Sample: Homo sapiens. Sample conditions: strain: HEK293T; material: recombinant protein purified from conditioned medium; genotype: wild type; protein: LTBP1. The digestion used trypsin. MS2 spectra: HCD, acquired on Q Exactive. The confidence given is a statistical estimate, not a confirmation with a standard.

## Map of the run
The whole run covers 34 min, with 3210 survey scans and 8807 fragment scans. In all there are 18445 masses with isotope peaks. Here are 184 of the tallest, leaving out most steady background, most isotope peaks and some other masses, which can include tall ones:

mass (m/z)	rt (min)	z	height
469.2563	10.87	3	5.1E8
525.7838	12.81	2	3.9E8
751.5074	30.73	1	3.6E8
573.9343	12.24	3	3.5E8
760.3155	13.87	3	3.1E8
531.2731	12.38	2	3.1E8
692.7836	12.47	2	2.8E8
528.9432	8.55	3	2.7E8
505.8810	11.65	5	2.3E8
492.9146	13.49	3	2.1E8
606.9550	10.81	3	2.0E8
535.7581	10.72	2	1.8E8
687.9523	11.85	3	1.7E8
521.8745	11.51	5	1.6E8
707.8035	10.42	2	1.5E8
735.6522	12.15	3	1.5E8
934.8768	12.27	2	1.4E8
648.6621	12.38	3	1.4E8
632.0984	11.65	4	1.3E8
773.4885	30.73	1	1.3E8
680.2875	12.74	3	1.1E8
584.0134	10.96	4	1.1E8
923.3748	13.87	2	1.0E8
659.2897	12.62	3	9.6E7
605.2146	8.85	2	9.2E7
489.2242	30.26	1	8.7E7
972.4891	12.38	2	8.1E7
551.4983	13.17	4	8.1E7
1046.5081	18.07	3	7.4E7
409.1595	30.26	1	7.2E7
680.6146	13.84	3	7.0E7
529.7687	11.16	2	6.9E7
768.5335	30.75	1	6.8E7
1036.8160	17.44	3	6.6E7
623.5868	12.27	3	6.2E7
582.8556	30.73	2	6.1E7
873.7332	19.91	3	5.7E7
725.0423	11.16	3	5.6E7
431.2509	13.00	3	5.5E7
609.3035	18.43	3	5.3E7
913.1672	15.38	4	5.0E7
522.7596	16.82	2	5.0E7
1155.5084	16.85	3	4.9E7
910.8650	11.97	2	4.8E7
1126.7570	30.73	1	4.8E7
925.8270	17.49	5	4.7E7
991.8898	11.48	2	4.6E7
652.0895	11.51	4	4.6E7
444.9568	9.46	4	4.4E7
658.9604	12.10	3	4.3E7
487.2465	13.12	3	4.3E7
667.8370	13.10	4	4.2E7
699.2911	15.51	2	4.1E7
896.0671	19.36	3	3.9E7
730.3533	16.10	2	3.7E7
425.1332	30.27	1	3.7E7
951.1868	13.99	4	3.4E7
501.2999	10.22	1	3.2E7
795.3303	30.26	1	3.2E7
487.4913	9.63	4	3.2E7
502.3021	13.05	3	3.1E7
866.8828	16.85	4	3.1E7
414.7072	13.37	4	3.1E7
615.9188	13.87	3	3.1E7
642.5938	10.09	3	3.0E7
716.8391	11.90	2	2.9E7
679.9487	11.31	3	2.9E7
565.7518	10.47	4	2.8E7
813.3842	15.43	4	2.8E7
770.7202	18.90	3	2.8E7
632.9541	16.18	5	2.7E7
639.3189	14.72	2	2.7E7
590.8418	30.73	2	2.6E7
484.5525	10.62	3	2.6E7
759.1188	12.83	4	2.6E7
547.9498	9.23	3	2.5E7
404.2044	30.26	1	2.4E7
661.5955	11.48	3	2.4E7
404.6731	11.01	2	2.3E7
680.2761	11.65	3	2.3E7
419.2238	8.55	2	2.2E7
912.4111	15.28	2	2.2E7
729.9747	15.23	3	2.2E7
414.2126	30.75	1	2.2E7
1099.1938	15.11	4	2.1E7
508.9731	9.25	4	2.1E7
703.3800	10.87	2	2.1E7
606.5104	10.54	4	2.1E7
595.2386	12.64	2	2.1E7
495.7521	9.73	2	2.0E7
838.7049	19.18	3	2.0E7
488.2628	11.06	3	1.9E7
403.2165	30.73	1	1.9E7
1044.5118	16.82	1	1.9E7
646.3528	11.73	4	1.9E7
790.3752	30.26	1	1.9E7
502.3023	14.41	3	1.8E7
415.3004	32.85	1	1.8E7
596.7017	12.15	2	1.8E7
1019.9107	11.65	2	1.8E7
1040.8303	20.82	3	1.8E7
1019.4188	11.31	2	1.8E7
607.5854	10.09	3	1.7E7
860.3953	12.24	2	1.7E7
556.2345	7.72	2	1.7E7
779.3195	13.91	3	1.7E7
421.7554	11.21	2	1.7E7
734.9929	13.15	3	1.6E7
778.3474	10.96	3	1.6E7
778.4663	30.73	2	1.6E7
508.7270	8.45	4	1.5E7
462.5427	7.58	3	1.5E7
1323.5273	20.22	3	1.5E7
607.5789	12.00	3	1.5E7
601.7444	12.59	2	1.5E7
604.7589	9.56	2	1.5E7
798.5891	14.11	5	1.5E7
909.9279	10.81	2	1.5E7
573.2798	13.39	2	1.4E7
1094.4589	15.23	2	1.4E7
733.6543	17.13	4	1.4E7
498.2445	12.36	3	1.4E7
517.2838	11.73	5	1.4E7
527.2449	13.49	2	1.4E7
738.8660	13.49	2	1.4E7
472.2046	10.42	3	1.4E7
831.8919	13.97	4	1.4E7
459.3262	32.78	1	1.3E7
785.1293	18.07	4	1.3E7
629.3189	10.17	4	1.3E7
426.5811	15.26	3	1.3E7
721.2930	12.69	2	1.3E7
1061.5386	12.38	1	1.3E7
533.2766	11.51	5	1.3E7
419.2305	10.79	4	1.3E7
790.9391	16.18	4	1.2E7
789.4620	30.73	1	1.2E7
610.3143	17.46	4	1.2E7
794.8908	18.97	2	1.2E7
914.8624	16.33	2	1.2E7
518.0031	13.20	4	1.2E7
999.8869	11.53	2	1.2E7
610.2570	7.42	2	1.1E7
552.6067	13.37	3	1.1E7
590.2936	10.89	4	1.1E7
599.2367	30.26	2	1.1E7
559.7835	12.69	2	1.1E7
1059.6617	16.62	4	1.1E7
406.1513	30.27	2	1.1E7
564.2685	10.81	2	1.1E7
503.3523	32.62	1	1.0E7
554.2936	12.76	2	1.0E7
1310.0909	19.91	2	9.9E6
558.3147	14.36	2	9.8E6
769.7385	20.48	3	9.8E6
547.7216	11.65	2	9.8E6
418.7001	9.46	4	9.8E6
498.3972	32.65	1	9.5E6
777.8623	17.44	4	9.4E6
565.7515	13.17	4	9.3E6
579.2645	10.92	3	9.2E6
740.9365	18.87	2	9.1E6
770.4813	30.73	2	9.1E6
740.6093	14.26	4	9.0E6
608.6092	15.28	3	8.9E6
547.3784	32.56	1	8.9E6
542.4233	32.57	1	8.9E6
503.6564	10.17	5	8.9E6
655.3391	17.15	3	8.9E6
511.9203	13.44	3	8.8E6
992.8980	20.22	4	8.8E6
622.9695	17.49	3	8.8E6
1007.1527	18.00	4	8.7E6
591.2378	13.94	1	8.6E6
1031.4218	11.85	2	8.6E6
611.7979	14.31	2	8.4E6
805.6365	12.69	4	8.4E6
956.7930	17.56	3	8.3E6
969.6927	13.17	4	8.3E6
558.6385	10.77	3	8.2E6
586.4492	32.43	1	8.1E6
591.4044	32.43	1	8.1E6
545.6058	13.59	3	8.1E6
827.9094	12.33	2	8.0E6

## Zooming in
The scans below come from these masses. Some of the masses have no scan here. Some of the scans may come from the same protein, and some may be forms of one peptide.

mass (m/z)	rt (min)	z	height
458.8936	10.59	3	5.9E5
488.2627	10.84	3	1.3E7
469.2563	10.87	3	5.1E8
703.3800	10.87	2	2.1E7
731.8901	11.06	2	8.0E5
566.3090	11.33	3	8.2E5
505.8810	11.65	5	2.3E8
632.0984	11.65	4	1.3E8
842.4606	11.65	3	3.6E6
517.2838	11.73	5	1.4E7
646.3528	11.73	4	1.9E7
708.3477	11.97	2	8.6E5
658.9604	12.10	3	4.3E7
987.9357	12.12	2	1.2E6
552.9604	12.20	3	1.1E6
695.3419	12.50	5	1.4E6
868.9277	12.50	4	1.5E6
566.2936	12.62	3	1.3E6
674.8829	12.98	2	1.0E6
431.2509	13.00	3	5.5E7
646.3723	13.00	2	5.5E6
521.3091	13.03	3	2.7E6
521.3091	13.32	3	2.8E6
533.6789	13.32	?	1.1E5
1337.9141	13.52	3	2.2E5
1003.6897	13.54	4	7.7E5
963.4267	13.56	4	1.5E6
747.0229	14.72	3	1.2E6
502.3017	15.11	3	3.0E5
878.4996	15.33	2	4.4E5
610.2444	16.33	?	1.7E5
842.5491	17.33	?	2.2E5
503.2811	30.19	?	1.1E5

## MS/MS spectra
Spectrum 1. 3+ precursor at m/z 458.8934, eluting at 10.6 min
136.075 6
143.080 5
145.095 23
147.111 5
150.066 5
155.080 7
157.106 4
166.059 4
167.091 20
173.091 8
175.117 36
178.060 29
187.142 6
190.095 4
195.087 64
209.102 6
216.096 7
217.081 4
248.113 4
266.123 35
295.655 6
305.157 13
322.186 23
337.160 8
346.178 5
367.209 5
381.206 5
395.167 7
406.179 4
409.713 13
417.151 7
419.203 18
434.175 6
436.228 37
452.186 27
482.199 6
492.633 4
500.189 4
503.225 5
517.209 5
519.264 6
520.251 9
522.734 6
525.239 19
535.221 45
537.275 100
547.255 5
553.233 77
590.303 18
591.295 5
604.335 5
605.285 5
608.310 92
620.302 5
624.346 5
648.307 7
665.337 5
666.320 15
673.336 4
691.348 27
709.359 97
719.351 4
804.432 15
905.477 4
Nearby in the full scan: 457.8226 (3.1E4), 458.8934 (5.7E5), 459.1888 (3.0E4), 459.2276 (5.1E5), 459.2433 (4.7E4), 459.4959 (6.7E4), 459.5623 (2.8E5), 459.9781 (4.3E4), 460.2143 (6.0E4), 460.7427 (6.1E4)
Top hit: GHAADTLTATNFR
Probability correct: 0.99
Other contenders: n/a
From: Latent-transforming growth factor beta-binding protein 1 (LTBP1, Q14766)
Peaks accounted for: 175.117 [y1], 322.186 [y2], 436.228 [y3], 537.275 [y4], 608.310 [y5], 709.359 [y6], 195.087 [b2], 266.123 [b3], 337.160 [b4], 452.186 [b5], 553.233 [b6], 666.320 [b7], 157.106 [y1-H2O], 305.157 [y2-NH3], 419.203 [y3-NH3], 519.264 [y4-H2O], 520.251 [y4-NH3], 590.303 [y5-H2O], 295.655 [y5-H2O^2], 691.348 [y6-H2O], 346.178 [y6-H2O^2], 804.432 [y7-H2O], 905.477 [y8-H2O], 248.113 [b3-H2O], 434.175 [b5-H2O], 535.221 [b6-H2O], 648.307 [b7-H2O], 167.091 [a2], 525.239 [a6], 143.080 [int AA], 145.095 [int TA-CO], 155.080 [int TA-H2O], 173.091 [int TA], 209.102 [int HA], 216.096 [int TN], 217.081 [int DT], 395.167 [int HAAD]

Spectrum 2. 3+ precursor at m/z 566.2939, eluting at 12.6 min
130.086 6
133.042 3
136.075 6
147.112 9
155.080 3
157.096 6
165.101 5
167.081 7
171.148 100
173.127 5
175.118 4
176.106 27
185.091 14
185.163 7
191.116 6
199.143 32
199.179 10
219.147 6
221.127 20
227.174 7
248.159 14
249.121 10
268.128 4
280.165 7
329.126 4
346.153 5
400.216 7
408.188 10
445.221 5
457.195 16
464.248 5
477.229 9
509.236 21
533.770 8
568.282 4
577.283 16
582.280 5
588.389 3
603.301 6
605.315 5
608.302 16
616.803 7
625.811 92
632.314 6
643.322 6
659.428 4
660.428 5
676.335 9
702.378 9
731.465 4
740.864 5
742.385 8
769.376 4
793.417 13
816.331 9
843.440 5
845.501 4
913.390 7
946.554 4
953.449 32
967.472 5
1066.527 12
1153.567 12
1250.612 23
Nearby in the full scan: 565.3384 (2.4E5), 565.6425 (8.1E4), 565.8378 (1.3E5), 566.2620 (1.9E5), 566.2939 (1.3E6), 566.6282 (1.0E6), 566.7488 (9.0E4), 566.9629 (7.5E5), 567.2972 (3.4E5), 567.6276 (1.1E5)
Top hit: VVFTPSIC(+57.02)K(+57.02)VTC(+57.02)TK
Probability correct: 0.90
Other contenders: n/a
From: Latent-transforming growth factor beta-binding protein 1 (LTBP1, Q14766)
Peaks accounted for: 147.112 [y1], 248.159 [y2], 408.188 [y3], 509.236 [y4], 608.302 [y5], 793.417 [y6], 953.449 [y7], 477.229 [y7^2], 1066.527 [y8], 533.770 [y8^2], 1153.567 [y9], 577.283 [y9^2], 1250.612 [y10], 625.811 [y10^2], 676.335 [y11^2], 199.143 [b2], 130.086 [y1-NH3], 568.282 [y9-H2O^2], 616.803 [y10-H2O^2], 740.864 [y12-H2O^2], 171.148 [a2], 157.096 [int PS-CO], 167.081 [int PS-H2O], 185.091 [int PS], 221.127 [int FT-CO], 249.121 [int FT], 346.153 [int C(+57.02)K(+57.02)], 445.221 [int C(+57.02)K(+57.02)V], 643.322 [int PSIC(+57.02)K(+57.02)], 742.385 [int PSIC(+57.02)K(+57.02)V], 133.042 [immonium C(cam)]

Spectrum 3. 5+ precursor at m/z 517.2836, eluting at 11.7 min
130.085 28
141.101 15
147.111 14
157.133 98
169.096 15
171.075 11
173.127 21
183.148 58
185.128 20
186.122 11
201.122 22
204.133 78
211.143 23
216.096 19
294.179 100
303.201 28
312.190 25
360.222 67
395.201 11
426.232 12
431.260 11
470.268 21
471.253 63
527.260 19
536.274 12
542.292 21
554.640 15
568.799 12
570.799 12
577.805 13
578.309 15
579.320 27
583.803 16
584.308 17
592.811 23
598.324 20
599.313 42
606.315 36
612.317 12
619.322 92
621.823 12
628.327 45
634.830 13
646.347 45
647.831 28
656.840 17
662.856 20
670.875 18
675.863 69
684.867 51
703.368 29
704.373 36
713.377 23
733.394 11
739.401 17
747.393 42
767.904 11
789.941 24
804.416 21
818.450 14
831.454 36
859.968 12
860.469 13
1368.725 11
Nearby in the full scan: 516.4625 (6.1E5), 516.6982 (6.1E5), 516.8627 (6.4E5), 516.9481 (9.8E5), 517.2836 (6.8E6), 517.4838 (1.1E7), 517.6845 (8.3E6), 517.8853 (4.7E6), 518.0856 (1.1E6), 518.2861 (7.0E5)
Top hit: no peptide assigned

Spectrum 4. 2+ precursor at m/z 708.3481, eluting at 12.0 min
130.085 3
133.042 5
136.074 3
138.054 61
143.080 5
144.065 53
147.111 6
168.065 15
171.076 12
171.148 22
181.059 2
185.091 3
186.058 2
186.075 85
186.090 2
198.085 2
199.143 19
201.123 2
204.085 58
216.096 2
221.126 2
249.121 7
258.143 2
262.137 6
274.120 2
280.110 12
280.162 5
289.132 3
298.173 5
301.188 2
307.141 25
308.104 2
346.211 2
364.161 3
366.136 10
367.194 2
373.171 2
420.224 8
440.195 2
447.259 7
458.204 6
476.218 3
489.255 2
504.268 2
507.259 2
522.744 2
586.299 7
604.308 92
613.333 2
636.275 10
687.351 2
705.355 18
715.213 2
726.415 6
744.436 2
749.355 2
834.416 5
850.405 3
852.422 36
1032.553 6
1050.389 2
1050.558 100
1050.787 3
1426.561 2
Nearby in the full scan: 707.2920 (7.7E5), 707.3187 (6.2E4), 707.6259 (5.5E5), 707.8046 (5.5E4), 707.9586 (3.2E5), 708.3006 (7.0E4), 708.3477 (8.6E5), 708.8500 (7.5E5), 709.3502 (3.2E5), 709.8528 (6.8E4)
Top hit: VVFTPSIC(+57.02)K with O-linked sugar of composition HexNAc1Hex1 (+365.132 Da); the site is not settled
Probability correct: 0.90
Other contenders: n/a
From: Latent-transforming growth factor beta-binding protein 1 (LTBP1, Q14766)
Peaks accounted for: 147.111 [y1], 307.141 [y2], 420.224 [y3], 507.259 [y4], 604.308 [y5], 705.355 [y6], 852.422 [y7], 199.143 [b2], 346.211 [b3], 447.259 [b4], 130.085 [y1-NH3], 289.132 [y2-H2O], 586.299 [y5-H2O], 687.351 [y6-H2O], 834.416 [y7-H2O], 613.333 [b6-H2O], 726.415 [b7-H2O], 171.148 [a2], 138.054 [oxonium HexNAc fragment], 144.065 [oxonium HexNAc fragment], 168.065 [oxonium HexNAc-2H2O], 186.075 [oxonium HexNAc-H2O], 204.085 [oxonium HexNAc], 366.136 [oxonium HexHexNAc], 1050.558 [Y0], 185.091 [int PS], 201.123 [int SI], 221.126 [int FT-CO], 249.121 [int FT], 274.120 [int IC(+57.02)], 280.162 [int PSI-H2O], 298.173 [int PSI], 458.204 [int PSIC(+57.02)], 133.042 [immonium C(cam)]

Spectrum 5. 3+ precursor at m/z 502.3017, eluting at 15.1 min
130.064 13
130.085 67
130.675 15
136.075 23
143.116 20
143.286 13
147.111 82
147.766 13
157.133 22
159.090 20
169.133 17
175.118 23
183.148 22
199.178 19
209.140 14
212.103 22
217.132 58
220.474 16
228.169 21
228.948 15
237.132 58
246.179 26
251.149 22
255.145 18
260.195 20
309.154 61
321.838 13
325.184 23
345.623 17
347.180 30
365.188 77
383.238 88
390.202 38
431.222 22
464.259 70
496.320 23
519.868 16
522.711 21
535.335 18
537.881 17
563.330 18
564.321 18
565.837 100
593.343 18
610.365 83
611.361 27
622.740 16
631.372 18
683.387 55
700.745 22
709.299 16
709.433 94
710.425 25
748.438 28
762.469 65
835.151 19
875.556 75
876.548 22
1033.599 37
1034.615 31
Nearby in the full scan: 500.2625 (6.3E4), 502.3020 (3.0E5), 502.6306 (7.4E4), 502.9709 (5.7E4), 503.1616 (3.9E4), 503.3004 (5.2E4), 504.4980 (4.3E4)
Top hit: VKFPPNIVNIHVK
Probability correct: 0.99
Other contenders: n/a
From: Latent-transforming growth factor beta-binding protein 1 (LTBP1, Q14766)
Peaks accounted for: 147.111 [y1], 246.179 [y2], 383.238 [y3], 496.320 [y4], 610.365 [y5], 709.433 [y6], 1033.599 [y9], 565.837 [y10^2], 228.169 [b2], 683.387 [b6], 130.085 [y1-NH3], 593.343 [y5-NH3], 309.154 [int PPN], 325.184 [int PNI], 365.188 [int NIH], 464.259 [int VNIH]

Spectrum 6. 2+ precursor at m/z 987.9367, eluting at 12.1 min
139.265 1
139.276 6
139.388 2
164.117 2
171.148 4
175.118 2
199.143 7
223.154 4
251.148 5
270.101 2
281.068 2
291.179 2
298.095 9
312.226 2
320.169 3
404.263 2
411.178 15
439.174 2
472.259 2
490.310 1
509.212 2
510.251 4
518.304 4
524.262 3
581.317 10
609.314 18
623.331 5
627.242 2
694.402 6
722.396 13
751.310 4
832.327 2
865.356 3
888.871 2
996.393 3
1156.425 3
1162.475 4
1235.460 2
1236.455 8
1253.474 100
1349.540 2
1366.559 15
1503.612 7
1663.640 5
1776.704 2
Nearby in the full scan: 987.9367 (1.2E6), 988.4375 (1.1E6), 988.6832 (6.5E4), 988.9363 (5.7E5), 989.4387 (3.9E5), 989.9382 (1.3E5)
Top hit: VVIC(+57.02)HLPC(+57.02)MNGGQC(+57.02)SSR
Probability correct: 0.99
Other contenders: n/a
From: Latent-transforming growth factor beta-binding protein 1 (LTBP1, Q14766)
Peaks accounted for: 175.118 [y1], 509.212 [y4], 751.310 [y7], 865.356 [y8], 996.393 [y9], 1156.425 [y10], 1253.474 [y11], 627.242 [y11^2], 1366.559 [y12], 1503.612 [y13], 1663.640 [y14], 832.327 [y14^2], 888.871 [y15^2], 199.143 [b2], 312.226 [b3], 472.259 [b4], 609.314 [b5], 722.396 [b6], 1235.460 [y11-H2O], 1236.455 [y11-NH3], 1349.540 [y12-NH3], 171.148 [a2], 581.317 [a5], 694.402 [a6], 223.154 [int HL-CO], 251.148 [int HL], 270.101 [int C(+57.02)H-CO], 298.095 [int C(+57.02)H], 411.178 [int IC(+57.02)H], 524.262 [int IC(+57.02)HL]

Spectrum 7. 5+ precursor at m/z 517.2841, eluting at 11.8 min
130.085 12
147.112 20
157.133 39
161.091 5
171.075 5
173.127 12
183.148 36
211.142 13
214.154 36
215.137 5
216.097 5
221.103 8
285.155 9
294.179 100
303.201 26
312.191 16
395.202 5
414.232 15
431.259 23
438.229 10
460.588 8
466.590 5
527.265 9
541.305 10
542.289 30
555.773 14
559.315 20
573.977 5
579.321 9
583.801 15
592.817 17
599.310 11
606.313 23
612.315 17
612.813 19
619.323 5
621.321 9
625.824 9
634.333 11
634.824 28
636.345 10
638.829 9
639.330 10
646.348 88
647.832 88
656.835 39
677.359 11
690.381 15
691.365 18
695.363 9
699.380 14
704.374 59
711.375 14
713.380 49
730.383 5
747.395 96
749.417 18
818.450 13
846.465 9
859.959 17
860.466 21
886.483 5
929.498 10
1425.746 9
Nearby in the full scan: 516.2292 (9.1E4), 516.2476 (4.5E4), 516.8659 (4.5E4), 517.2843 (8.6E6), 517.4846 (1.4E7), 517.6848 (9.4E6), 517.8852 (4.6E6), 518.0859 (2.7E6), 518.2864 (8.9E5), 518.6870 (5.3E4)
Top hit: (+57.02)-ALGTHVIHSTHTLPLTVTSQQGVK
Probability correct: 0.55
Other contenders: ALGTH(+57.02)VIHSTHTLPLTVTSQQGVK [0.15]; something else [0.30]
From: Latent-transforming growth factor beta-binding protein 1 (LTBP1, Q14766), if the peptide is right
Peaks accounted for (first sequence): 147.112 [y1], 303.201 [y3], 431.259 [y4], 559.315 [y5], 646.348 [y6], 747.395 [y7], 846.465 [y8], 579.321 [y11^2], 636.345 [b6], 749.417 [b7], 886.483 [b8], 606.313 [b11^2], 656.835 [b12^2], 438.229 [b12^3], 1425.746 [b13], 713.380 [b13^2], 818.450 [b15^2], 130.085 [y1-NH3], 414.232 [y4-NH3], 542.289 [y5-NH3], 929.498 [y9-H2O], 647.832 [b12-H2O^2], 704.374 [b13-H2O^2], 859.959 [b16-H2O^2], 214.154 [a2], 183.148 [int LP-CO], 211.142 [int LP], 215.137 [int TL], 216.097 [int SQ], 285.155 [int QGV], 294.179 [int TLP-H2O], 312.191 [int TLP], 395.202 [int GTHV], 860.466 [b16-H2O^2+i]

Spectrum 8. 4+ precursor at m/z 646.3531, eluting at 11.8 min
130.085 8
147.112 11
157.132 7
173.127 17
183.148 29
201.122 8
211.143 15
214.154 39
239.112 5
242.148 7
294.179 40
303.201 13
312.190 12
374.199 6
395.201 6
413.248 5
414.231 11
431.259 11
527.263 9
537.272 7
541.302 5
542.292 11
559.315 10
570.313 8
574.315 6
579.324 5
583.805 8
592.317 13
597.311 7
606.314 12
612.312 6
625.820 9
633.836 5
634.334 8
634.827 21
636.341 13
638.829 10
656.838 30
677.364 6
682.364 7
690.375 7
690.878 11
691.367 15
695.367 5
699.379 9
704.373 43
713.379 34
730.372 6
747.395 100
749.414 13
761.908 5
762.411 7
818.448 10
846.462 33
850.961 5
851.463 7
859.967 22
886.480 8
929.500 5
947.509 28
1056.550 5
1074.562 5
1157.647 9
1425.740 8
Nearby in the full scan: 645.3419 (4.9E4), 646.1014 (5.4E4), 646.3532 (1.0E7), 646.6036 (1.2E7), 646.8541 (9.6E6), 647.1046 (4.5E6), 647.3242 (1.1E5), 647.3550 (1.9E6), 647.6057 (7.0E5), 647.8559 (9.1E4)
Top hit: (+57.02)-ALGTHVIHSTHTLPLTVTSQQGVK
Probability correct: 0.65
Other contenders: ALGTH(+57.02)VIHSTHTLPLTVTSQQGVK [0.05]; something else [0.30]
From: Latent-transforming growth factor beta-binding protein 1 (LTBP1, Q14766), if the peptide is right
Peaks accounted for (first sequence): 147.112 [y1], 303.201 [y3], 431.259 [y4], 559.315 [y5], 747.395 [y7], 374.199 [y7^2], 846.462 [y8], 947.509 [y9], 1157.647 [y11], 579.324 [y11^2], 242.148 [b2], 537.272 [b5], 636.341 [b6], 886.480 [b8], 1074.562 [b10], 606.314 [b11^2], 656.838 [b12^2], 1425.740 [b13], 713.379 [b13^2], 761.908 [b14^2], 818.448 [b15^2], 130.085 [y1-NH3], 413.248 [y4-H2O], 414.231 [y4-NH3], 542.292 [y5-NH3], 730.372 [y7-NH3], 929.500 [y9-H2O], 1056.550 [b10-H2O], 597.311 [b11-H2O^2], 704.373 [b13-H2O^2], 859.967 [b16-H2O^2], 214.154 [a2], 173.127 [int TV-CO], 183.148 [int LP-CO], 201.122 [int TV], 211.143 [int LP], 239.112 [int TH], 294.179 [int TLP-H2O], 312.190 [int TLP], 395.201 [int GTHV], 762.411 [b14^2+i]

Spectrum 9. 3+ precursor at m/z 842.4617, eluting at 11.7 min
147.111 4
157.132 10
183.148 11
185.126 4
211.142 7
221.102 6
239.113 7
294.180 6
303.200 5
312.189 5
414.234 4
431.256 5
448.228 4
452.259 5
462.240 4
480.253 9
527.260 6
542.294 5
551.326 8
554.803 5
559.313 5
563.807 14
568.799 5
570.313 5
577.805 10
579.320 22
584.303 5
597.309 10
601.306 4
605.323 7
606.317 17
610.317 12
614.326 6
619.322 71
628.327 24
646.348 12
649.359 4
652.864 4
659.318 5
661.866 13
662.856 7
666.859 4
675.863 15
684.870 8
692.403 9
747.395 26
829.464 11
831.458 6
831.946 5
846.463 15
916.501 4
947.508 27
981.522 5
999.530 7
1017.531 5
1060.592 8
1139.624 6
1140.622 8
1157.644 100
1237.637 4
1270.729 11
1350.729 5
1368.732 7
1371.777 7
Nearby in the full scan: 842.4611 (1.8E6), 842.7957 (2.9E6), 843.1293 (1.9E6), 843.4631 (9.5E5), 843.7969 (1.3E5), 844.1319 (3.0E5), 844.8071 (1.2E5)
Top hit: ALGTHVIHSTHTLPLTVTSQQGVK
Probability correct: 0.99
Other contenders: n/a
From: Latent-transforming growth factor beta-binding protein 1 (LTBP1, Q14766)
Peaks accounted for: 147.111 [y1], 303.200 [y3], 431.256 [y4], 559.313 [y5], 646.348 [y6], 747.395 [y7], 846.463 [y8], 947.508 [y9], 1060.592 [y10], 1157.644 [y11], 1270.729 [y12], 1371.777 [y13], 185.126 [b2], 480.253 [b5], 579.320 [b6], 692.403 [b7], 829.464 [b8], 916.501 [b9], 1017.531 [b10], 577.805 [b11^2], 628.327 [b12^2], 1368.732 [b13], 684.870 [b13^2], 414.234 [y4-NH3], 542.294 [y5-NH3], 1139.624 [y11-H2O], 570.313 [y11-H2O^2], 462.240 [b5-H2O], 999.530 [b10-H2O], 568.799 [b11-H2O^2], 1237.637 [b12-H2O], 619.322 [b12-H2O^2], 1350.729 [b13-H2O], 675.863 [b13-H2O^2], 831.458 [b16-H2O^2], 157.132 [a2], 452.259 [a5], 551.326 [a6], 183.148 [int LP-CO], 211.142 [int LP], 221.102 [int TH-H2O], 239.113 [int TH], 294.180 [int TLP-H2O], 312.189 [int TLP], 1140.622 [y11-H2O+i]

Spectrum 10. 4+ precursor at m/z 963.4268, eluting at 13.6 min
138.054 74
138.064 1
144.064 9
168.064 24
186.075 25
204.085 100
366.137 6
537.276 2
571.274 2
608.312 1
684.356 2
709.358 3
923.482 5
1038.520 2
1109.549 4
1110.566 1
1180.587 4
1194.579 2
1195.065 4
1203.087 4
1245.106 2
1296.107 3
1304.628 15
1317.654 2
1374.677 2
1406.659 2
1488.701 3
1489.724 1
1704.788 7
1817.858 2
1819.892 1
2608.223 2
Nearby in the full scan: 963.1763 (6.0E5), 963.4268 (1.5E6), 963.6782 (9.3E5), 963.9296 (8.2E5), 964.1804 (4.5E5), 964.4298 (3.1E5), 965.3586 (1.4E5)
Top hit: GNTTTLISENGHAADTLTATNFR carrying about 1445 Da of N-glycan of unsettled composition, taking the precursor as the M+1 isotope peak
Probability correct: 0.90
Other contenders: n/a
From: Latent-transforming growth factor beta-binding protein 1 (LTBP1, Q14766)
Peaks accounted for: 537.276 [y4], 608.312 [y5], 709.358 [y6], 923.482 [y8], 1038.520 [y9], 1109.549 [y10], 1180.587 [y11], 1317.654 [y12], 1374.677 [y13], 1488.701 [y14], 1704.788 [y16], 1817.858 [y17], 571.274 [b6-NH3], 684.356 [b7-NH3], 138.054 [oxonium HexNAc fragment], 144.064 [oxonium HexNAc fragment], 168.064 [oxonium HexNAc-2H2O], 186.075 [oxonium HexNAc-H2O], 204.085 [oxonium HexNAc], 366.137 [oxonium HexHexNAc], 1203.087 [Y0^2], 1304.628 [Y1^2], 2608.223 [Y1]

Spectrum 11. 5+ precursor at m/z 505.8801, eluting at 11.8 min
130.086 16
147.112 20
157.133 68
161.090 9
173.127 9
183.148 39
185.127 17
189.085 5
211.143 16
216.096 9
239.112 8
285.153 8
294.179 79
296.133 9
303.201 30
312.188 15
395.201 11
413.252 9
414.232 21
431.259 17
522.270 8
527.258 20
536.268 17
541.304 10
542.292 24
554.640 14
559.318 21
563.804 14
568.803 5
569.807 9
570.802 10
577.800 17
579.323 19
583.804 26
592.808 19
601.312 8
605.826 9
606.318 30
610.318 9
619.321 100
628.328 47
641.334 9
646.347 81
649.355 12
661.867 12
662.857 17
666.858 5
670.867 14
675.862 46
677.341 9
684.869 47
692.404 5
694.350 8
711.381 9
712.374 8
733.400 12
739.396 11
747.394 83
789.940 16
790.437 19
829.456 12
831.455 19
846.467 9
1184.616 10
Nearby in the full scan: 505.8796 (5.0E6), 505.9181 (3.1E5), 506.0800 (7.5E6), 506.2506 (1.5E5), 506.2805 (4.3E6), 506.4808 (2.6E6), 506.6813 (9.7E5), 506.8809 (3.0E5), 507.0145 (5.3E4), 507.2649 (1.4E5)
Same neutral mass as scan 9, in a different charge state and at about the same time. Shared peaks include that scan's b13^2, y1, y3, y4, y5, y6, y7 and y8.
Top hit: ALGTHVIHSTHTLPLTVTSQQGVK
Probability correct: 0.99
Other contenders: n/a
From: Latent-transforming growth factor beta-binding protein 1 (LTBP1, Q14766)
Peaks accounted for: 147.112 [y1], 303.201 [y3], 431.259 [y4], 559.318 [y5], 646.347 [y6], 747.394 [y7], 846.467 [y8], 185.127 [b2], 579.323 [b6], 692.404 [b7], 829.456 [b8], 577.800 [b11^2], 628.328 [b12^2], 684.869 [b13^2], 733.400 [b14^2], 789.940 [b15^2], 130.086 [y1-NH3], 414.232 [y4-NH3], 542.292 [y5-NH3], 568.803 [b11-H2O^2], 619.321 [b12-H2O^2], 675.862 [b13-H2O^2], 831.455 [b16-H2O^2], 157.133 [a2], 161.090 [int ST-CO], 183.148 [int LP-CO], 189.085 [int ST], 211.143 [int LP], 216.096 [int SQ], 239.112 [int TH], 285.153 [int QGV], 294.179 [int TLP-H2O], 296.133 [int GTH], 312.188 [int TLP], 395.201 [int GTHV], 790.437 [b15^2+i]

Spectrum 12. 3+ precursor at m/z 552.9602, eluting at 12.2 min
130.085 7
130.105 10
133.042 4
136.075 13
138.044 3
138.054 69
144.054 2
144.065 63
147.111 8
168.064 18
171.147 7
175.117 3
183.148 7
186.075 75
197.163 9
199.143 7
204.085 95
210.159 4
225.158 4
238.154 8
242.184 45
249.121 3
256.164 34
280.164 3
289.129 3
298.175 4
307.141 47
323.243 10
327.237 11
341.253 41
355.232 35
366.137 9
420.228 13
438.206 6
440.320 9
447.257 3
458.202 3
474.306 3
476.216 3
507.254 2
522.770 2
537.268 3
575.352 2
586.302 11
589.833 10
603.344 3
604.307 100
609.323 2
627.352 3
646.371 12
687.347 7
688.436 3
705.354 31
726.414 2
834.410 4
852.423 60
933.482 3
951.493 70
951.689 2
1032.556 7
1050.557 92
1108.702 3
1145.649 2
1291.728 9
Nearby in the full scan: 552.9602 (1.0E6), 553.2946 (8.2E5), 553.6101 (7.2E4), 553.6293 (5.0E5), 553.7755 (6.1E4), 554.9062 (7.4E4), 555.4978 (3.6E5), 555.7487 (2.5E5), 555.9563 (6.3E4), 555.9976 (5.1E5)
Top hit: IKVVFTPSIC(+57.02)K, carrying O-linked sugar of composition HexNAc1Hex1 (+365.132 Da) at an undetermined site
Probability correct: 0.90
Other contenders: n/a
From: Latent-transforming growth factor beta-binding protein 1 (LTBP1, Q14766)
Peaks accounted for: 147.111 [y1], 307.141 [y2], 420.228 [y3], 507.254 [y4], 604.307 [y5], 705.354 [y6], 852.423 [y7], 951.493 [y8], 1050.557 [y9], 589.833 [y10^2], 242.184 [b2], 341.253 [b3], 440.320 [b4], 688.436 [b6], 130.085 [y1-NH3], 289.129 [y2-H2O], 586.302 [y5-H2O], 687.347 [y6-H2O], 834.410 [y7-H2O], 933.482 [y8-H2O], 1032.556 [y9-H2O], 225.158 [b2-NH3], 323.243 [b3-H2O], 138.054 [oxonium HexNAc fragment], 144.065 [oxonium HexNAc fragment], 168.064 [oxonium HexNAc-2H2O], 186.075 [oxonium HexNAc-H2O], 204.085 [oxonium HexNAc], 366.137 [oxonium HexHexNAc], 646.371 [Y0^2], 1291.728 [Y0], 171.147 [int VV-CO], 199.143 [int VV], 249.121 [int FT], 280.164 [int PSI-H2O], 298.175 [int PSI], 327.237 [int KVV], 447.257 [int VVFT], 458.202 [int PSIC(+57.02)], 474.306 [int KVVF], 133.042 [immonium C(cam)]

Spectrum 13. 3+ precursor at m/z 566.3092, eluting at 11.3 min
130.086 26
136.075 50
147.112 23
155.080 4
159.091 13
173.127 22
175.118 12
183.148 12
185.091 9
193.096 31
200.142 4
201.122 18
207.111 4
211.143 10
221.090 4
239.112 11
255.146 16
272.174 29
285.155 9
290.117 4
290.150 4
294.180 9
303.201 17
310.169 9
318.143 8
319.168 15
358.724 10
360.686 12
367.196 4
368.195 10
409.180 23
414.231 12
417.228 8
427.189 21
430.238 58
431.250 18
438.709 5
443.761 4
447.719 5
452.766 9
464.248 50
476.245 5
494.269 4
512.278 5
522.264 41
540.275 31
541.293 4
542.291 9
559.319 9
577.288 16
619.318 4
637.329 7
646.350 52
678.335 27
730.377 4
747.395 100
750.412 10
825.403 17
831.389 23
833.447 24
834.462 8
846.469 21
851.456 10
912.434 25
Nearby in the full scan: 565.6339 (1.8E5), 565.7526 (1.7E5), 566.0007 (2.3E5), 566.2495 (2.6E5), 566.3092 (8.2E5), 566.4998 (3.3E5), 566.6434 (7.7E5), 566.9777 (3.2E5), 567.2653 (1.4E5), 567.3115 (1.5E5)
Against scan 9, this peptide measures about 828.46 Da lighter. The peaks in common include that scan's y1, y3, y5, y6, y7 and y8. Moved by the same mass: scan 9's b13 to 540.275 (b5 here).
Top hit: STHTLPLTVTSQQGVK
Probability correct: 0.99
Other contenders: n/a
From: Latent-transforming growth factor beta-binding protein 1 (LTBP1, Q14766)
Peaks accounted for: 147.112 [y1], 303.201 [y3], 559.319 [y5], 646.350 [y6], 747.395 [y7], 846.469 [y8], 427.189 [b4], 540.275 [b5], 637.329 [b6], 319.168 [b6^2], 750.412 [b7], 851.456 [b8], 130.086 [y1-NH3], 414.231 [y4-NH3], 542.291 [y5-NH3], 730.377 [y7-NH3], 409.180 [b4-H2O], 522.264 [b5-H2O], 619.318 [b6-H2O], 833.447 [b8-H2O], 417.228 [b8-H2O^2], 512.278 [a5], 173.127 [int TV-CO], 183.148 [int LP-CO], 201.122 [int TV], 211.143 [int LP], 239.112 [int TH], 285.155 [int QGV]

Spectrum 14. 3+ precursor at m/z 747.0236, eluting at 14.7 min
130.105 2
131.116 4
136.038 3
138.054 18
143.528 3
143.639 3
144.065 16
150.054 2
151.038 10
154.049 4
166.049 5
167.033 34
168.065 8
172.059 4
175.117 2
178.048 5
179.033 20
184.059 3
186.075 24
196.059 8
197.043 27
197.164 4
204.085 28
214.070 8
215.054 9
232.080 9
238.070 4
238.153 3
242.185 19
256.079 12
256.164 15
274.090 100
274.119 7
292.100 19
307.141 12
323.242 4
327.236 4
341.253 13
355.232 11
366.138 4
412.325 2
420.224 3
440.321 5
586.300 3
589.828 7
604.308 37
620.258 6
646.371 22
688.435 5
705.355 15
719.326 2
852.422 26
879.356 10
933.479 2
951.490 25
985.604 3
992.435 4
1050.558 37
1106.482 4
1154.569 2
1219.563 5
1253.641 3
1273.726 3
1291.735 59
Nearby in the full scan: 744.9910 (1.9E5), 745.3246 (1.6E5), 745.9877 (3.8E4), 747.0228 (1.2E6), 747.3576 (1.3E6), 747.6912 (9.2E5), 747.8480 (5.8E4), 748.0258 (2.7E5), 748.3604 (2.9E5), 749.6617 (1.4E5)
Top hit: IKVVFTPSIC(+57.02)K with O-linked sugar of composition HexNAc1Hex1NeuAc2 (+947.323 Da); the site is not settled
Probability correct: 0.90
Other contenders: n/a
From: Latent-transforming growth factor beta-binding protein 1 (LTBP1, Q14766)
Peaks accounted for: 307.141 [y2], 420.224 [y3], 604.308 [y5], 705.355 [y6], 852.422 [y7], 951.490 [y8], 1050.558 [y9], 589.828 [y10^2], 242.185 [b2], 341.253 [b3], 440.321 [b4], 688.435 [b6], 985.604 [b9], 586.300 [y5-H2O], 933.479 [y8-H2O], 323.242 [b3-H2O], 412.325 [a4], 138.054 [oxonium HexNAc fragment], 144.065 [oxonium HexNAc fragment], 168.065 [oxonium HexNAc-2H2O], 186.075 [oxonium HexNAc-H2O], 204.085 [oxonium HexNAc], 274.090 [oxonium NeuAc-H2O], 292.100 [oxonium NeuAc], 366.138 [oxonium HexHexNAc], 646.371 [Y0^2], 1291.735 [Y0], 274.119 [int IC(+57.02)], 327.236 [int KVV]

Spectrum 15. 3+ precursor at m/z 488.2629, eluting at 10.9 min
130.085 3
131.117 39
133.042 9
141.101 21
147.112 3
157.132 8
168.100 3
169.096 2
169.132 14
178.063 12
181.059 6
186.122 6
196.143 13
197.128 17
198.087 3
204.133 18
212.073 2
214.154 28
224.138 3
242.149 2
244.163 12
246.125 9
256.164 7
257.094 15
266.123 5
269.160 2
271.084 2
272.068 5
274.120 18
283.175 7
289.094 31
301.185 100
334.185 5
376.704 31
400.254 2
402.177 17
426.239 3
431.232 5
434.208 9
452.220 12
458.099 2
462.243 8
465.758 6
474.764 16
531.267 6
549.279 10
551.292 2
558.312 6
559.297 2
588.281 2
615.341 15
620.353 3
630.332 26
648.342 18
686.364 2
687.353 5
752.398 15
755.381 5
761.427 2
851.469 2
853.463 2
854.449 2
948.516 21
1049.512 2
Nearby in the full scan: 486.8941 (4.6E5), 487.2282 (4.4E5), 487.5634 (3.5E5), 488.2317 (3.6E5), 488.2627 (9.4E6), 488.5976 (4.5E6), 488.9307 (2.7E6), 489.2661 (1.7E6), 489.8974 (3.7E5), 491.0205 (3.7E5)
Top hit: unassigned

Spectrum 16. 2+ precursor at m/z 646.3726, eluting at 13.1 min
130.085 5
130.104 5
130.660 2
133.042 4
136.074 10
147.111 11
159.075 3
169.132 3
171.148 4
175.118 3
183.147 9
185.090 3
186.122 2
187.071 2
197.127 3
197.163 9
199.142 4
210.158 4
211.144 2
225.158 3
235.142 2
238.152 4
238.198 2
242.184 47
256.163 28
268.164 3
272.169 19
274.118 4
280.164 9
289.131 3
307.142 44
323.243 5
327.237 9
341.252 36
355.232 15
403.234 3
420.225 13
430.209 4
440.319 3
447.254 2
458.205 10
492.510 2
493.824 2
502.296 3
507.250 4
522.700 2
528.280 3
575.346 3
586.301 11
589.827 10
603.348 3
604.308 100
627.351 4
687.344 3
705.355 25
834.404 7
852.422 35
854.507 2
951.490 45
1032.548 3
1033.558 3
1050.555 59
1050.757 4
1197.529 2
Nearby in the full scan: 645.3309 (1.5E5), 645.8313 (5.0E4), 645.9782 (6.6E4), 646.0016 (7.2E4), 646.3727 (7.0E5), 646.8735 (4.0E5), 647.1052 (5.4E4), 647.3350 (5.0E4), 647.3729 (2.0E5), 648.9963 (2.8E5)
Top hit: IKVVFTPSIC(+57.02)K
Probability correct: 0.99
Other contenders: n/a
From: Latent-transforming growth factor beta-binding protein 1 (LTBP1, Q14766)
Peaks accounted for: 147.111 [y1], 307.142 [y2], 420.225 [y3], 507.250 [y4], 604.308 [y5], 705.355 [y6], 852.422 [y7], 951.490 [y8], 1050.555 [y9], 589.827 [y10^2], 242.184 [b2], 341.252 [b3], 440.319 [b4], 130.085 [y1-NH3], 289.131 [y2-H2O], 586.301 [y5-H2O], 687.344 [y6-H2O], 834.404 [y7-H2O], 1032.548 [y9-H2O], 225.158 [b2-NH3], 323.243 [b3-H2O], 854.507 [b8-H2O], 171.148 [int VV-CO], 185.090 [int PS], 199.142 [int VV], 274.118 [int IC(+57.02)], 327.237 [int KVV], 447.254 [int VVFT], 458.205 [int PSIC(+57.02)], 133.042 [immonium C(cam)], 1033.558 [y9-H2O+i]

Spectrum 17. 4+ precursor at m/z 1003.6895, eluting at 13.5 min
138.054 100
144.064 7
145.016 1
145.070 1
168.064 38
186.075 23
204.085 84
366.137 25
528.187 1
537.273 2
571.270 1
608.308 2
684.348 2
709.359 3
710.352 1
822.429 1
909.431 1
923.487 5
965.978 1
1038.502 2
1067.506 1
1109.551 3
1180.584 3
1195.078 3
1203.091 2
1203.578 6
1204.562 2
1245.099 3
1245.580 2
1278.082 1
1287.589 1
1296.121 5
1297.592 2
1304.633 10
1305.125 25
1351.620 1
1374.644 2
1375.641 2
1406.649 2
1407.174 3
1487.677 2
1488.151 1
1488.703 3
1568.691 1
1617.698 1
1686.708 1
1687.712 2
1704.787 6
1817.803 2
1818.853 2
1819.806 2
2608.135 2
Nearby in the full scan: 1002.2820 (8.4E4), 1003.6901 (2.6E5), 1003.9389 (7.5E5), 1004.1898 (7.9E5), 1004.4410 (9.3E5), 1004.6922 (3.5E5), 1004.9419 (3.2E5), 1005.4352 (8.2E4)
Top hit: GNTTTLISENGHAADTLTATNFR plus an N-glycan near 1607 Da; its composition is open
Probability correct: 0.90
Other contenders: n/a
From: Latent-transforming growth factor beta-binding protein 1 (LTBP1, Q14766)
Peaks accounted for: 537.273 [y4], 608.308 [y5], 709.359 [y6], 923.487 [y8], 1038.502 [y9], 1109.551 [y10], 1180.584 [y11], 1488.703 [y14], 1704.787 [y16], 909.431 [y17^2], 965.978 [y18^2], 571.270 [b6-NH3], 684.348 [b7-NH3], 138.054 [oxonium HexNAc fragment], 144.064 [oxonium HexNAc fragment], 168.064 [oxonium HexNAc-2H2O], 186.075 [oxonium HexNAc-H2O], 204.085 [oxonium HexNAc], 366.137 [oxonium HexHexNAc], 528.187 [oxonium Hex2HexNAc], 1203.091 [Y0^2], 1304.633 [Y1^2], 1305.125 [Y1^2+i]

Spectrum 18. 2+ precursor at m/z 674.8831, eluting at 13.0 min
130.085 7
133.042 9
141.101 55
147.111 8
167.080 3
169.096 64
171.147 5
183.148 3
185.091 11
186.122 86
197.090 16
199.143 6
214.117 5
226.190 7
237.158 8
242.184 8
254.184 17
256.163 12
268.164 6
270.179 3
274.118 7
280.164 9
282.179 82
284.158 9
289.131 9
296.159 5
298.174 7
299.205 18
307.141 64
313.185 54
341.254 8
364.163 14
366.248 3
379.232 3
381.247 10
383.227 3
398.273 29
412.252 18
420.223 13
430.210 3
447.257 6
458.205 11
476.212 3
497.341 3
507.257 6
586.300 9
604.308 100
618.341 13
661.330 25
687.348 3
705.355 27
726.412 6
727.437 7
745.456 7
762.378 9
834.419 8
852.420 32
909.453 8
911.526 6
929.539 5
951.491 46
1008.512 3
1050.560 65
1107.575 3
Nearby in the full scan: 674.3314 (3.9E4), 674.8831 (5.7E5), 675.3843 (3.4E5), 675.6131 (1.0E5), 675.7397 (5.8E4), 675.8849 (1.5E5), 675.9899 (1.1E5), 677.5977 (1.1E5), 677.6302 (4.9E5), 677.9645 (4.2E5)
Against scan 16, this peptide measures about 57.02 Da heavier. Recurring here: scan 16's y2, y3, y4, y5, y6, y7, y8 and y9. Shifted by that mass, divided by the ion's charge: scan 16's b2 to 299.205, b3 to 398.273, b4 to 497.341, y10^2 to 618.341.
Top hit: IK(+57.02)VVFTPSIC(+57.02)K
Probability correct: 0.70
Other contenders: something else [0.30]
From: Latent-transforming growth factor beta-binding protein 1 (LTBP1, Q14766), if the peptide is right
Peaks accounted for: 147.111 [y1], 307.141 [y2], 420.223 [y3], 507.257 [y4], 604.308 [y5], 705.355 [y6], 852.420 [y7], 951.491 [y8], 1050.560 [y9], 618.341 [y10^2], 299.205 [b2], 398.273 [b3], 497.341 [b4], 745.456 [b6], 929.539 [b8], 130.085 [y1-NH3], 289.131 [y2-H2O], 586.300 [y5-H2O], 687.348 [y6-H2O], 834.419 [y7-H2O], 282.179 [b2-NH3], 381.247 [b3-NH3], 911.526 [b8-H2O], 167.080 [int PS-H2O], 171.147 [int VV-CO], 185.091 [int PS], 199.143 [int VV], 274.118 [int IC(+57.02)], 280.164 [int PSI-H2O], 298.174 [int PSI], 447.257 [int VVFT], 458.205 [int PSIC(+57.02)], 133.042 [immonium C(cam)]

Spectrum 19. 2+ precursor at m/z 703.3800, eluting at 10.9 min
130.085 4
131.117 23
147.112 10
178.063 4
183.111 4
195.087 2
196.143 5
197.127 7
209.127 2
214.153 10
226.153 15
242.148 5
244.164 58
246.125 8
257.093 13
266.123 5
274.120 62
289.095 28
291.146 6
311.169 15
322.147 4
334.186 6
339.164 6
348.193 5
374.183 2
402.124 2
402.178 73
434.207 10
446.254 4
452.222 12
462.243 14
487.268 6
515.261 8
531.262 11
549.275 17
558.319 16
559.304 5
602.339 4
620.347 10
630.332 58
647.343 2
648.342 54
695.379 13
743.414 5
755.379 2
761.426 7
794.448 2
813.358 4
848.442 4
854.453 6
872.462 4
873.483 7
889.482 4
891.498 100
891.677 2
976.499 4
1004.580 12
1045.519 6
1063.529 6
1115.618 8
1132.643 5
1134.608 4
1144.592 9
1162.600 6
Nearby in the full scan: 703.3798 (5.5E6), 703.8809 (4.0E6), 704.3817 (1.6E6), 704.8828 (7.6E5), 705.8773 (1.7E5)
Top hit: LC(+57.02)QIPVHGASVPK
Probability correct: 0.99
Other contenders: n/a
From: Latent-transforming growth factor beta-binding protein 1 (LTBP1, Q14766)
Peaks accounted for: 147.112 [y1], 244.164 [y2], 558.319 [y6], 695.379 [y7], 348.193 [y7^2], 794.448 [y8], 891.498 [y9], 446.254 [y9^2], 1004.580 [y10], 1132.643 [y11], 274.120 [b2], 402.178 [b3], 515.261 [b4], 848.442 [b7], 976.499 [b9], 1063.529 [b10], 1162.600 [b11], 630.332 [b12^2], 130.085 [y1-NH3], 226.153 [y2-H2O], 873.483 [y9-H2O], 1115.618 [y11-NH3], 1045.519 [b10-H2O], 1144.592 [b11-H2O], 246.125 [a2], 374.183 [a3], 487.268 [a4], 1134.608 [a11], 195.087 [int HG], 197.127 [int PV], 214.153 [int QI-CO], 242.148 [int QI], 266.123 [int HGA], 289.095 [int C(+57.02)Q], 334.186 [int PVH], 462.243 [int PVHGA], 549.275 [int PVHGAS]

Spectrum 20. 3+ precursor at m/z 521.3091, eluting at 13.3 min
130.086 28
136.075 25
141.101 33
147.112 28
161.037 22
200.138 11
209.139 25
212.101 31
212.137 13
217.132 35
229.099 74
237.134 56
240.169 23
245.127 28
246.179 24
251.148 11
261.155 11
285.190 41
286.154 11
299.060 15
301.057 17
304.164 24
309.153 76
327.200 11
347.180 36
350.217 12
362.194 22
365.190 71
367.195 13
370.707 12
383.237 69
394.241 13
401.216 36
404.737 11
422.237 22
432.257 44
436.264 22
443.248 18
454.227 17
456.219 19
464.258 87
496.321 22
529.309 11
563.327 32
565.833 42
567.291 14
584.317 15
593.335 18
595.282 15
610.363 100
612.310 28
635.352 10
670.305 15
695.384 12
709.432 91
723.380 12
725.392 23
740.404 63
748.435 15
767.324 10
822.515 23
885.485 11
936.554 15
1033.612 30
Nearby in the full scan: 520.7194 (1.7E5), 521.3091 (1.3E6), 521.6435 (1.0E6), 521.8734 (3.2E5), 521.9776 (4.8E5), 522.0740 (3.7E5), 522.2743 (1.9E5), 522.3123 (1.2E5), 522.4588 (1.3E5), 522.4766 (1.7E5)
Relative to scan 5, the neutral mass is about 57.02 Da heavier. Shared peaks include scan 5's y1, y2, y3, y4, y5, y6, y9 and y10^2. Shifted by that mass: scan 5's b2 to 285.190, b6 to 740.404.
Top hit: (+57.02)-VKFPPNIVNIHVK
Probability correct: 0.65
Other contenders: VK(+57.02)FPPNIVNIHVK [0.10]; something else [0.25]
From: Latent-transforming growth factor beta-binding protein 1 (LTBP1, Q14766), if the peptide is right
Peaks accounted for (first sequence): 147.112 [y1], 246.179 [y2], 383.237 [y3], 496.321 [y4], 610.363 [y5], 709.432 [y6], 822.515 [y7], 936.554 [y8], 1033.612 [y9], 565.833 [y10^2], 285.190 [b2], 432.257 [b3], 529.309 [b4], 740.404 [b6], 370.707 [b6^2], 130.086 [y1-NH3], 593.335 [y5-NH3], 723.380 [b6-NH3], 362.194 [b6-NH3^2], 309.153 [int PPN], 327.200 [int NIV], 350.217 [int IHV], 365.190 [int NIH], 422.237 [int PPNI], 456.219 [int FPPN], 464.258 [int VNIH]

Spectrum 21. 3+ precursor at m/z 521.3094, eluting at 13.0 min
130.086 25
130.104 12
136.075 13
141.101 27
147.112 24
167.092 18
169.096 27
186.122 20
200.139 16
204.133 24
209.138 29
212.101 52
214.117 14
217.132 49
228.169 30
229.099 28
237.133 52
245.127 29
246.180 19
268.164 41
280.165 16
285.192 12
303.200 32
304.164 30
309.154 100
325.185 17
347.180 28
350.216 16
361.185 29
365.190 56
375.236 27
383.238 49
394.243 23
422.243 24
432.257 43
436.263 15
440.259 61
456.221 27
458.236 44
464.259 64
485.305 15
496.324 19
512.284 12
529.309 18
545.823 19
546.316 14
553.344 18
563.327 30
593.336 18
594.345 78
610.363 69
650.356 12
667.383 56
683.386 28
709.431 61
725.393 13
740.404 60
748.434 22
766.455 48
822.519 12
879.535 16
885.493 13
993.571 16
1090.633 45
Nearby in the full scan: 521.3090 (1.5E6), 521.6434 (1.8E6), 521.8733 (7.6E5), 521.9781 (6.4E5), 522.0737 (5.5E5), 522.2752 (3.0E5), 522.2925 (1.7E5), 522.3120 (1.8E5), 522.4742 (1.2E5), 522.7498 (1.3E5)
Against scan 5, the neutral mass is about 57.02 Da heavier. Shared peaks include that scan's b2, b6, y1 and y2. Moved by the same mass: scan 5's y3 to 440.259, y4 to 553.344, y5 to 667.383, y6 to 766.455, y9 to 1090.633.
Top hit: VKFPPNIVNIH(+57.02)VK
Probability correct: 0.55
Other contenders: VKFPPNIVNIHVK(+57.02) [0.15]; something else [0.30]
From: Latent-transforming growth factor beta-binding protein 1 (LTBP1, Q14766), if the peptide is right
Peaks accounted for (first sequence): 147.112 [y1], 246.180 [y2], 440.259 [y3], 553.344 [y4], 667.383 [y5], 766.455 [y6], 879.535 [y7], 993.571 [y8], 1090.633 [y9], 545.823 [y9^2], 594.345 [y10^2], 228.169 [b2], 375.236 [b3], 683.386 [b6], 130.086 [y1-NH3], 650.356 [y5-NH3], 309.154 [int PPN], 325.185 [int PNI], 456.221 [int FPPN]

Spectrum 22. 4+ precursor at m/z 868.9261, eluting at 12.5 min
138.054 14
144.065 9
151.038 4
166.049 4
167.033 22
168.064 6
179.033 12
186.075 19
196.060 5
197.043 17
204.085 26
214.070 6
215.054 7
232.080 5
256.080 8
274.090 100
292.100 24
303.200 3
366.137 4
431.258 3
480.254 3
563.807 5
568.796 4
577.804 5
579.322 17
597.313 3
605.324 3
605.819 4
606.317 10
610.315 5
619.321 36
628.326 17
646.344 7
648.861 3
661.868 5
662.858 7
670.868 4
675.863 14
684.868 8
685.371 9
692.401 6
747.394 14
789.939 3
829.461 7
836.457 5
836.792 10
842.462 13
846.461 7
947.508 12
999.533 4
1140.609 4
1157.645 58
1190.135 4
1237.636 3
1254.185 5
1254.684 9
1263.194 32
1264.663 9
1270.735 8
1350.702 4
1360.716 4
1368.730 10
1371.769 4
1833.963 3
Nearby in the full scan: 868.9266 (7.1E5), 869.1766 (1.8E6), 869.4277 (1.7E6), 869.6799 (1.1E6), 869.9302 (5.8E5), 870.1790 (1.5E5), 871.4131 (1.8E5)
Top hit: ALGTHVIHSTHTLPLTVTSQQGVK with O-linked sugar of composition HexNAc1Hex1NeuAc2 (+947.323 Da); the site is not settled
Probability correct: 0.90
Other contenders: n/a
From: Latent-transforming growth factor beta-binding protein 1 (LTBP1, Q14766)
Peaks accounted for: 303.200 [y3], 431.258 [y4], 646.344 [y6], 747.394 [y7], 846.461 [y8], 947.508 [y9], 1157.645 [y11], 1270.735 [y12], 1371.769 [y13], 1833.963 [y17], 480.254 [b5], 579.322 [b6], 692.401 [b7], 829.461 [b8], 577.804 [b11^2], 628.326 [b12^2], 1368.730 [b13], 684.868 [b13^2], 789.939 [b15^2], 1140.609 [b22^2], 1190.135 [b23^2], 999.533 [b10-H2O], 568.796 [b11-H2O^2], 1237.636 [b12-H2O], 619.321 [b12-H2O^2], 675.863 [b13-H2O^2], 138.054 [oxonium HexNAc fragment], 144.065 [oxonium HexNAc fragment], 168.064 [oxonium HexNAc-2H2O], 186.075 [oxonium HexNAc-H2O], 204.085 [oxonium HexNAc], 274.090 [oxonium NeuAc-H2O], 292.100 [oxonium NeuAc], 366.137 [oxonium HexHexNAc], 842.462 [Y0^3], 1263.194 [Y0^2], 685.371 [b13^2+i]

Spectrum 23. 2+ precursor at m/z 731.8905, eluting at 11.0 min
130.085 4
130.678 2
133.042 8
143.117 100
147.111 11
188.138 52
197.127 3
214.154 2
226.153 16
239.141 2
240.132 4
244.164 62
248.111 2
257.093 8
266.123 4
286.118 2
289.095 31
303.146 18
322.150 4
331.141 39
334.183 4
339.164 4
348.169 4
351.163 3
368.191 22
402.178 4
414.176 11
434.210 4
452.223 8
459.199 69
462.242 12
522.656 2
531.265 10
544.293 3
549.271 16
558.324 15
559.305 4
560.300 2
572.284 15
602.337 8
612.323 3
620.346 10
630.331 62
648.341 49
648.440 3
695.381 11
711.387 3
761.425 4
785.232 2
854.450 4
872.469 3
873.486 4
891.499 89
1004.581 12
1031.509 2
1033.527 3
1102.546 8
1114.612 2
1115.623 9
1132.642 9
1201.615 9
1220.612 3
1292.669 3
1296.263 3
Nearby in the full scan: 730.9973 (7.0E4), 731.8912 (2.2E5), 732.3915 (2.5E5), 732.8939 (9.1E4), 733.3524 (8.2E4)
Against scan 19, this peptide measures about 57.02 Da heavier. The peaks in common include that scan's y1, y2, y6, y7, y9, y10 and y11. Shifted by that mass: that scan's b2 to 331.141, b3 to 459.199, b4 to 572.284, b9 to 1033.527.
Top hit: (+57.02)-LC(+57.02)QIPVHGASVPK
Probability correct: 0.90
Other contenders: n/a
From: Latent-transforming growth factor beta-binding protein 1 (LTBP1, Q14766)
Peaks accounted for: 147.111 [y1], 244.164 [y2], 558.324 [y6], 695.381 [y7], 891.499 [y9], 1004.581 [y10], 1132.642 [y11], 1292.669 [y12], 331.141 [b2], 459.199 [b3], 572.284 [b4], 1033.527 [b9], 130.085 [y1-NH3], 226.153 [y2-H2O], 873.486 [y9-H2O], 1115.623 [y11-NH3], 1102.546 [b10-H2O], 1201.615 [b11-H2O], 143.117 [a1], 303.146 [a2], 197.127 [int PV], 266.123 [int HGA], 289.095 [int C(+57.02)Q], 334.183 [int PVH], 402.178 [int C(+57.02)QI], 462.242 [int PVHGA], 549.271 [int PVHGAS], 133.042 [immonium C(cam)]

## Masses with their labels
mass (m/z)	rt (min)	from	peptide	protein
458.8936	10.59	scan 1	GHAADTLTATNFR	LTBP1
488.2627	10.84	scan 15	unassigned	-
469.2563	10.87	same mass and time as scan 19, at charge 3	LC(+57.02)QIPVHGASVPK	LTBP1
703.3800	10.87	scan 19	LC(+57.02)QIPVHGASVPK	LTBP1
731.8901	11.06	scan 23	(+57.02)-LC(+57.02)QIPVHGASVPK	LTBP1
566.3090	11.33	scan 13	STHTLPLTVTSQQGVK	LTBP1
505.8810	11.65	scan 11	ALGTHVIHSTHTLPLTVTSQQGVK	LTBP1
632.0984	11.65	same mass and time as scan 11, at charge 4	ALGTHVIHSTHTLPLTVTSQQGVK	LTBP1
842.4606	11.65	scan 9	ALGTHVIHSTHTLPLTVTSQQGVK	LTBP1
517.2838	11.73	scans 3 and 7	(+57.02)-ALGTHVIHSTHTLPLTVTSQQGVK (uncertain)	LTBP1, if the peptide is right
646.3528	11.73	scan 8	(+57.02)-ALGTHVIHSTHTLPLTVTSQQGVK (uncertain)	LTBP1, if the peptide is right
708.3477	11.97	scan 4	VVFTPSIC(+57.02)K with O-linked sugar of composition HexNAc1Hex1 (+365.132 Da) (unlocalised)	LTBP1
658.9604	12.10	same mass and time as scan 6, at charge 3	VVIC(+57.02)HLPC(+57.02)MNGGQC(+57.02)SSR	LTBP1
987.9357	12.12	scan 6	VVIC(+57.02)HLPC(+57.02)MNGGQC(+57.02)SSR	LTBP1
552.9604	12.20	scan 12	IKVVFTPSIC(+57.02)K, carrying O-linked sugar of composition HexNAc1Hex1 (+365.132 Da) at an undetermined site	LTBP1
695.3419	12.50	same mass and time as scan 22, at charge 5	ALGTHVIHSTHTLPLTVTSQQGVK with O-linked sugar of composition HexNAc1Hex1NeuAc2 (+947.323 Da) (unlocalised)	LTBP1
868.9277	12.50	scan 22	ALGTHVIHSTHTLPLTVTSQQGVK and O-linked sugar of composition HexNAc1Hex1NeuAc2 (+947.323 Da), position not fixed by the fragments	LTBP1
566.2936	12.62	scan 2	VVFTPSIC(+57.02)K(+57.02)VTC(+57.02)TK	LTBP1
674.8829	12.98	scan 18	IK(+57.02)VVFTPSIC(+57.02)K (uncertain)	LTBP1, if the peptide is right
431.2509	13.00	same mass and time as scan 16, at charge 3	IKVVFTPSIC(+57.02)K	LTBP1
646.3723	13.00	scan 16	IKVVFTPSIC(+57.02)K	LTBP1
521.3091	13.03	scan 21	VKFPPNIVNIH(+57.02)VK (uncertain)	LTBP1, if the peptide is right
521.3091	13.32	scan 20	(+57.02)-VKFPPNIVNIHVK (uncertain)	LTBP1, if the peptide is right
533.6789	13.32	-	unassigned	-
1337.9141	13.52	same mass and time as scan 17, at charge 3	GNTTTLISENGHAADTLTATNFR with an N-glycan of about 1607 Da, composition not settled	LTBP1
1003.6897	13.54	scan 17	GNTTTLISENGHAADTLTATNFR carrying about 1607 Da of N-glycan of unsettled composition	LTBP1
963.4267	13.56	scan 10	GNTTTLISENGHAADTLTATNFR with an N-glycan of about 1445 Da, composition not settled, taking the precursor as the M+1 isotope peak	LTBP1
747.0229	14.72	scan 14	IKVVFTPSIC(+57.02)K and O-linked sugar of composition HexNAc1Hex1NeuAc2 (+947.323 Da), position not fixed by the fragments	LTBP1
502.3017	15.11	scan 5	VKFPPNIVNIHVK	LTBP1
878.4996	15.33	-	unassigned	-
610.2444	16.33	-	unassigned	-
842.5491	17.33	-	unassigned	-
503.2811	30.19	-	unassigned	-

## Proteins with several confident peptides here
- Scans 1, 2, 4, 5, 6, 9, 10, 11, 12, 13, 14, 16, 17, 19, 22 and 23: 10 peptides of Latent-transforming growth factor beta-binding protein 1 (LTBP1, Q14766). These scans cover residues 352-367, 377-416, 429-441 and 452-488 of its 1721 residues. Scans 7, 8, 18, 20 and 21 may belong here too.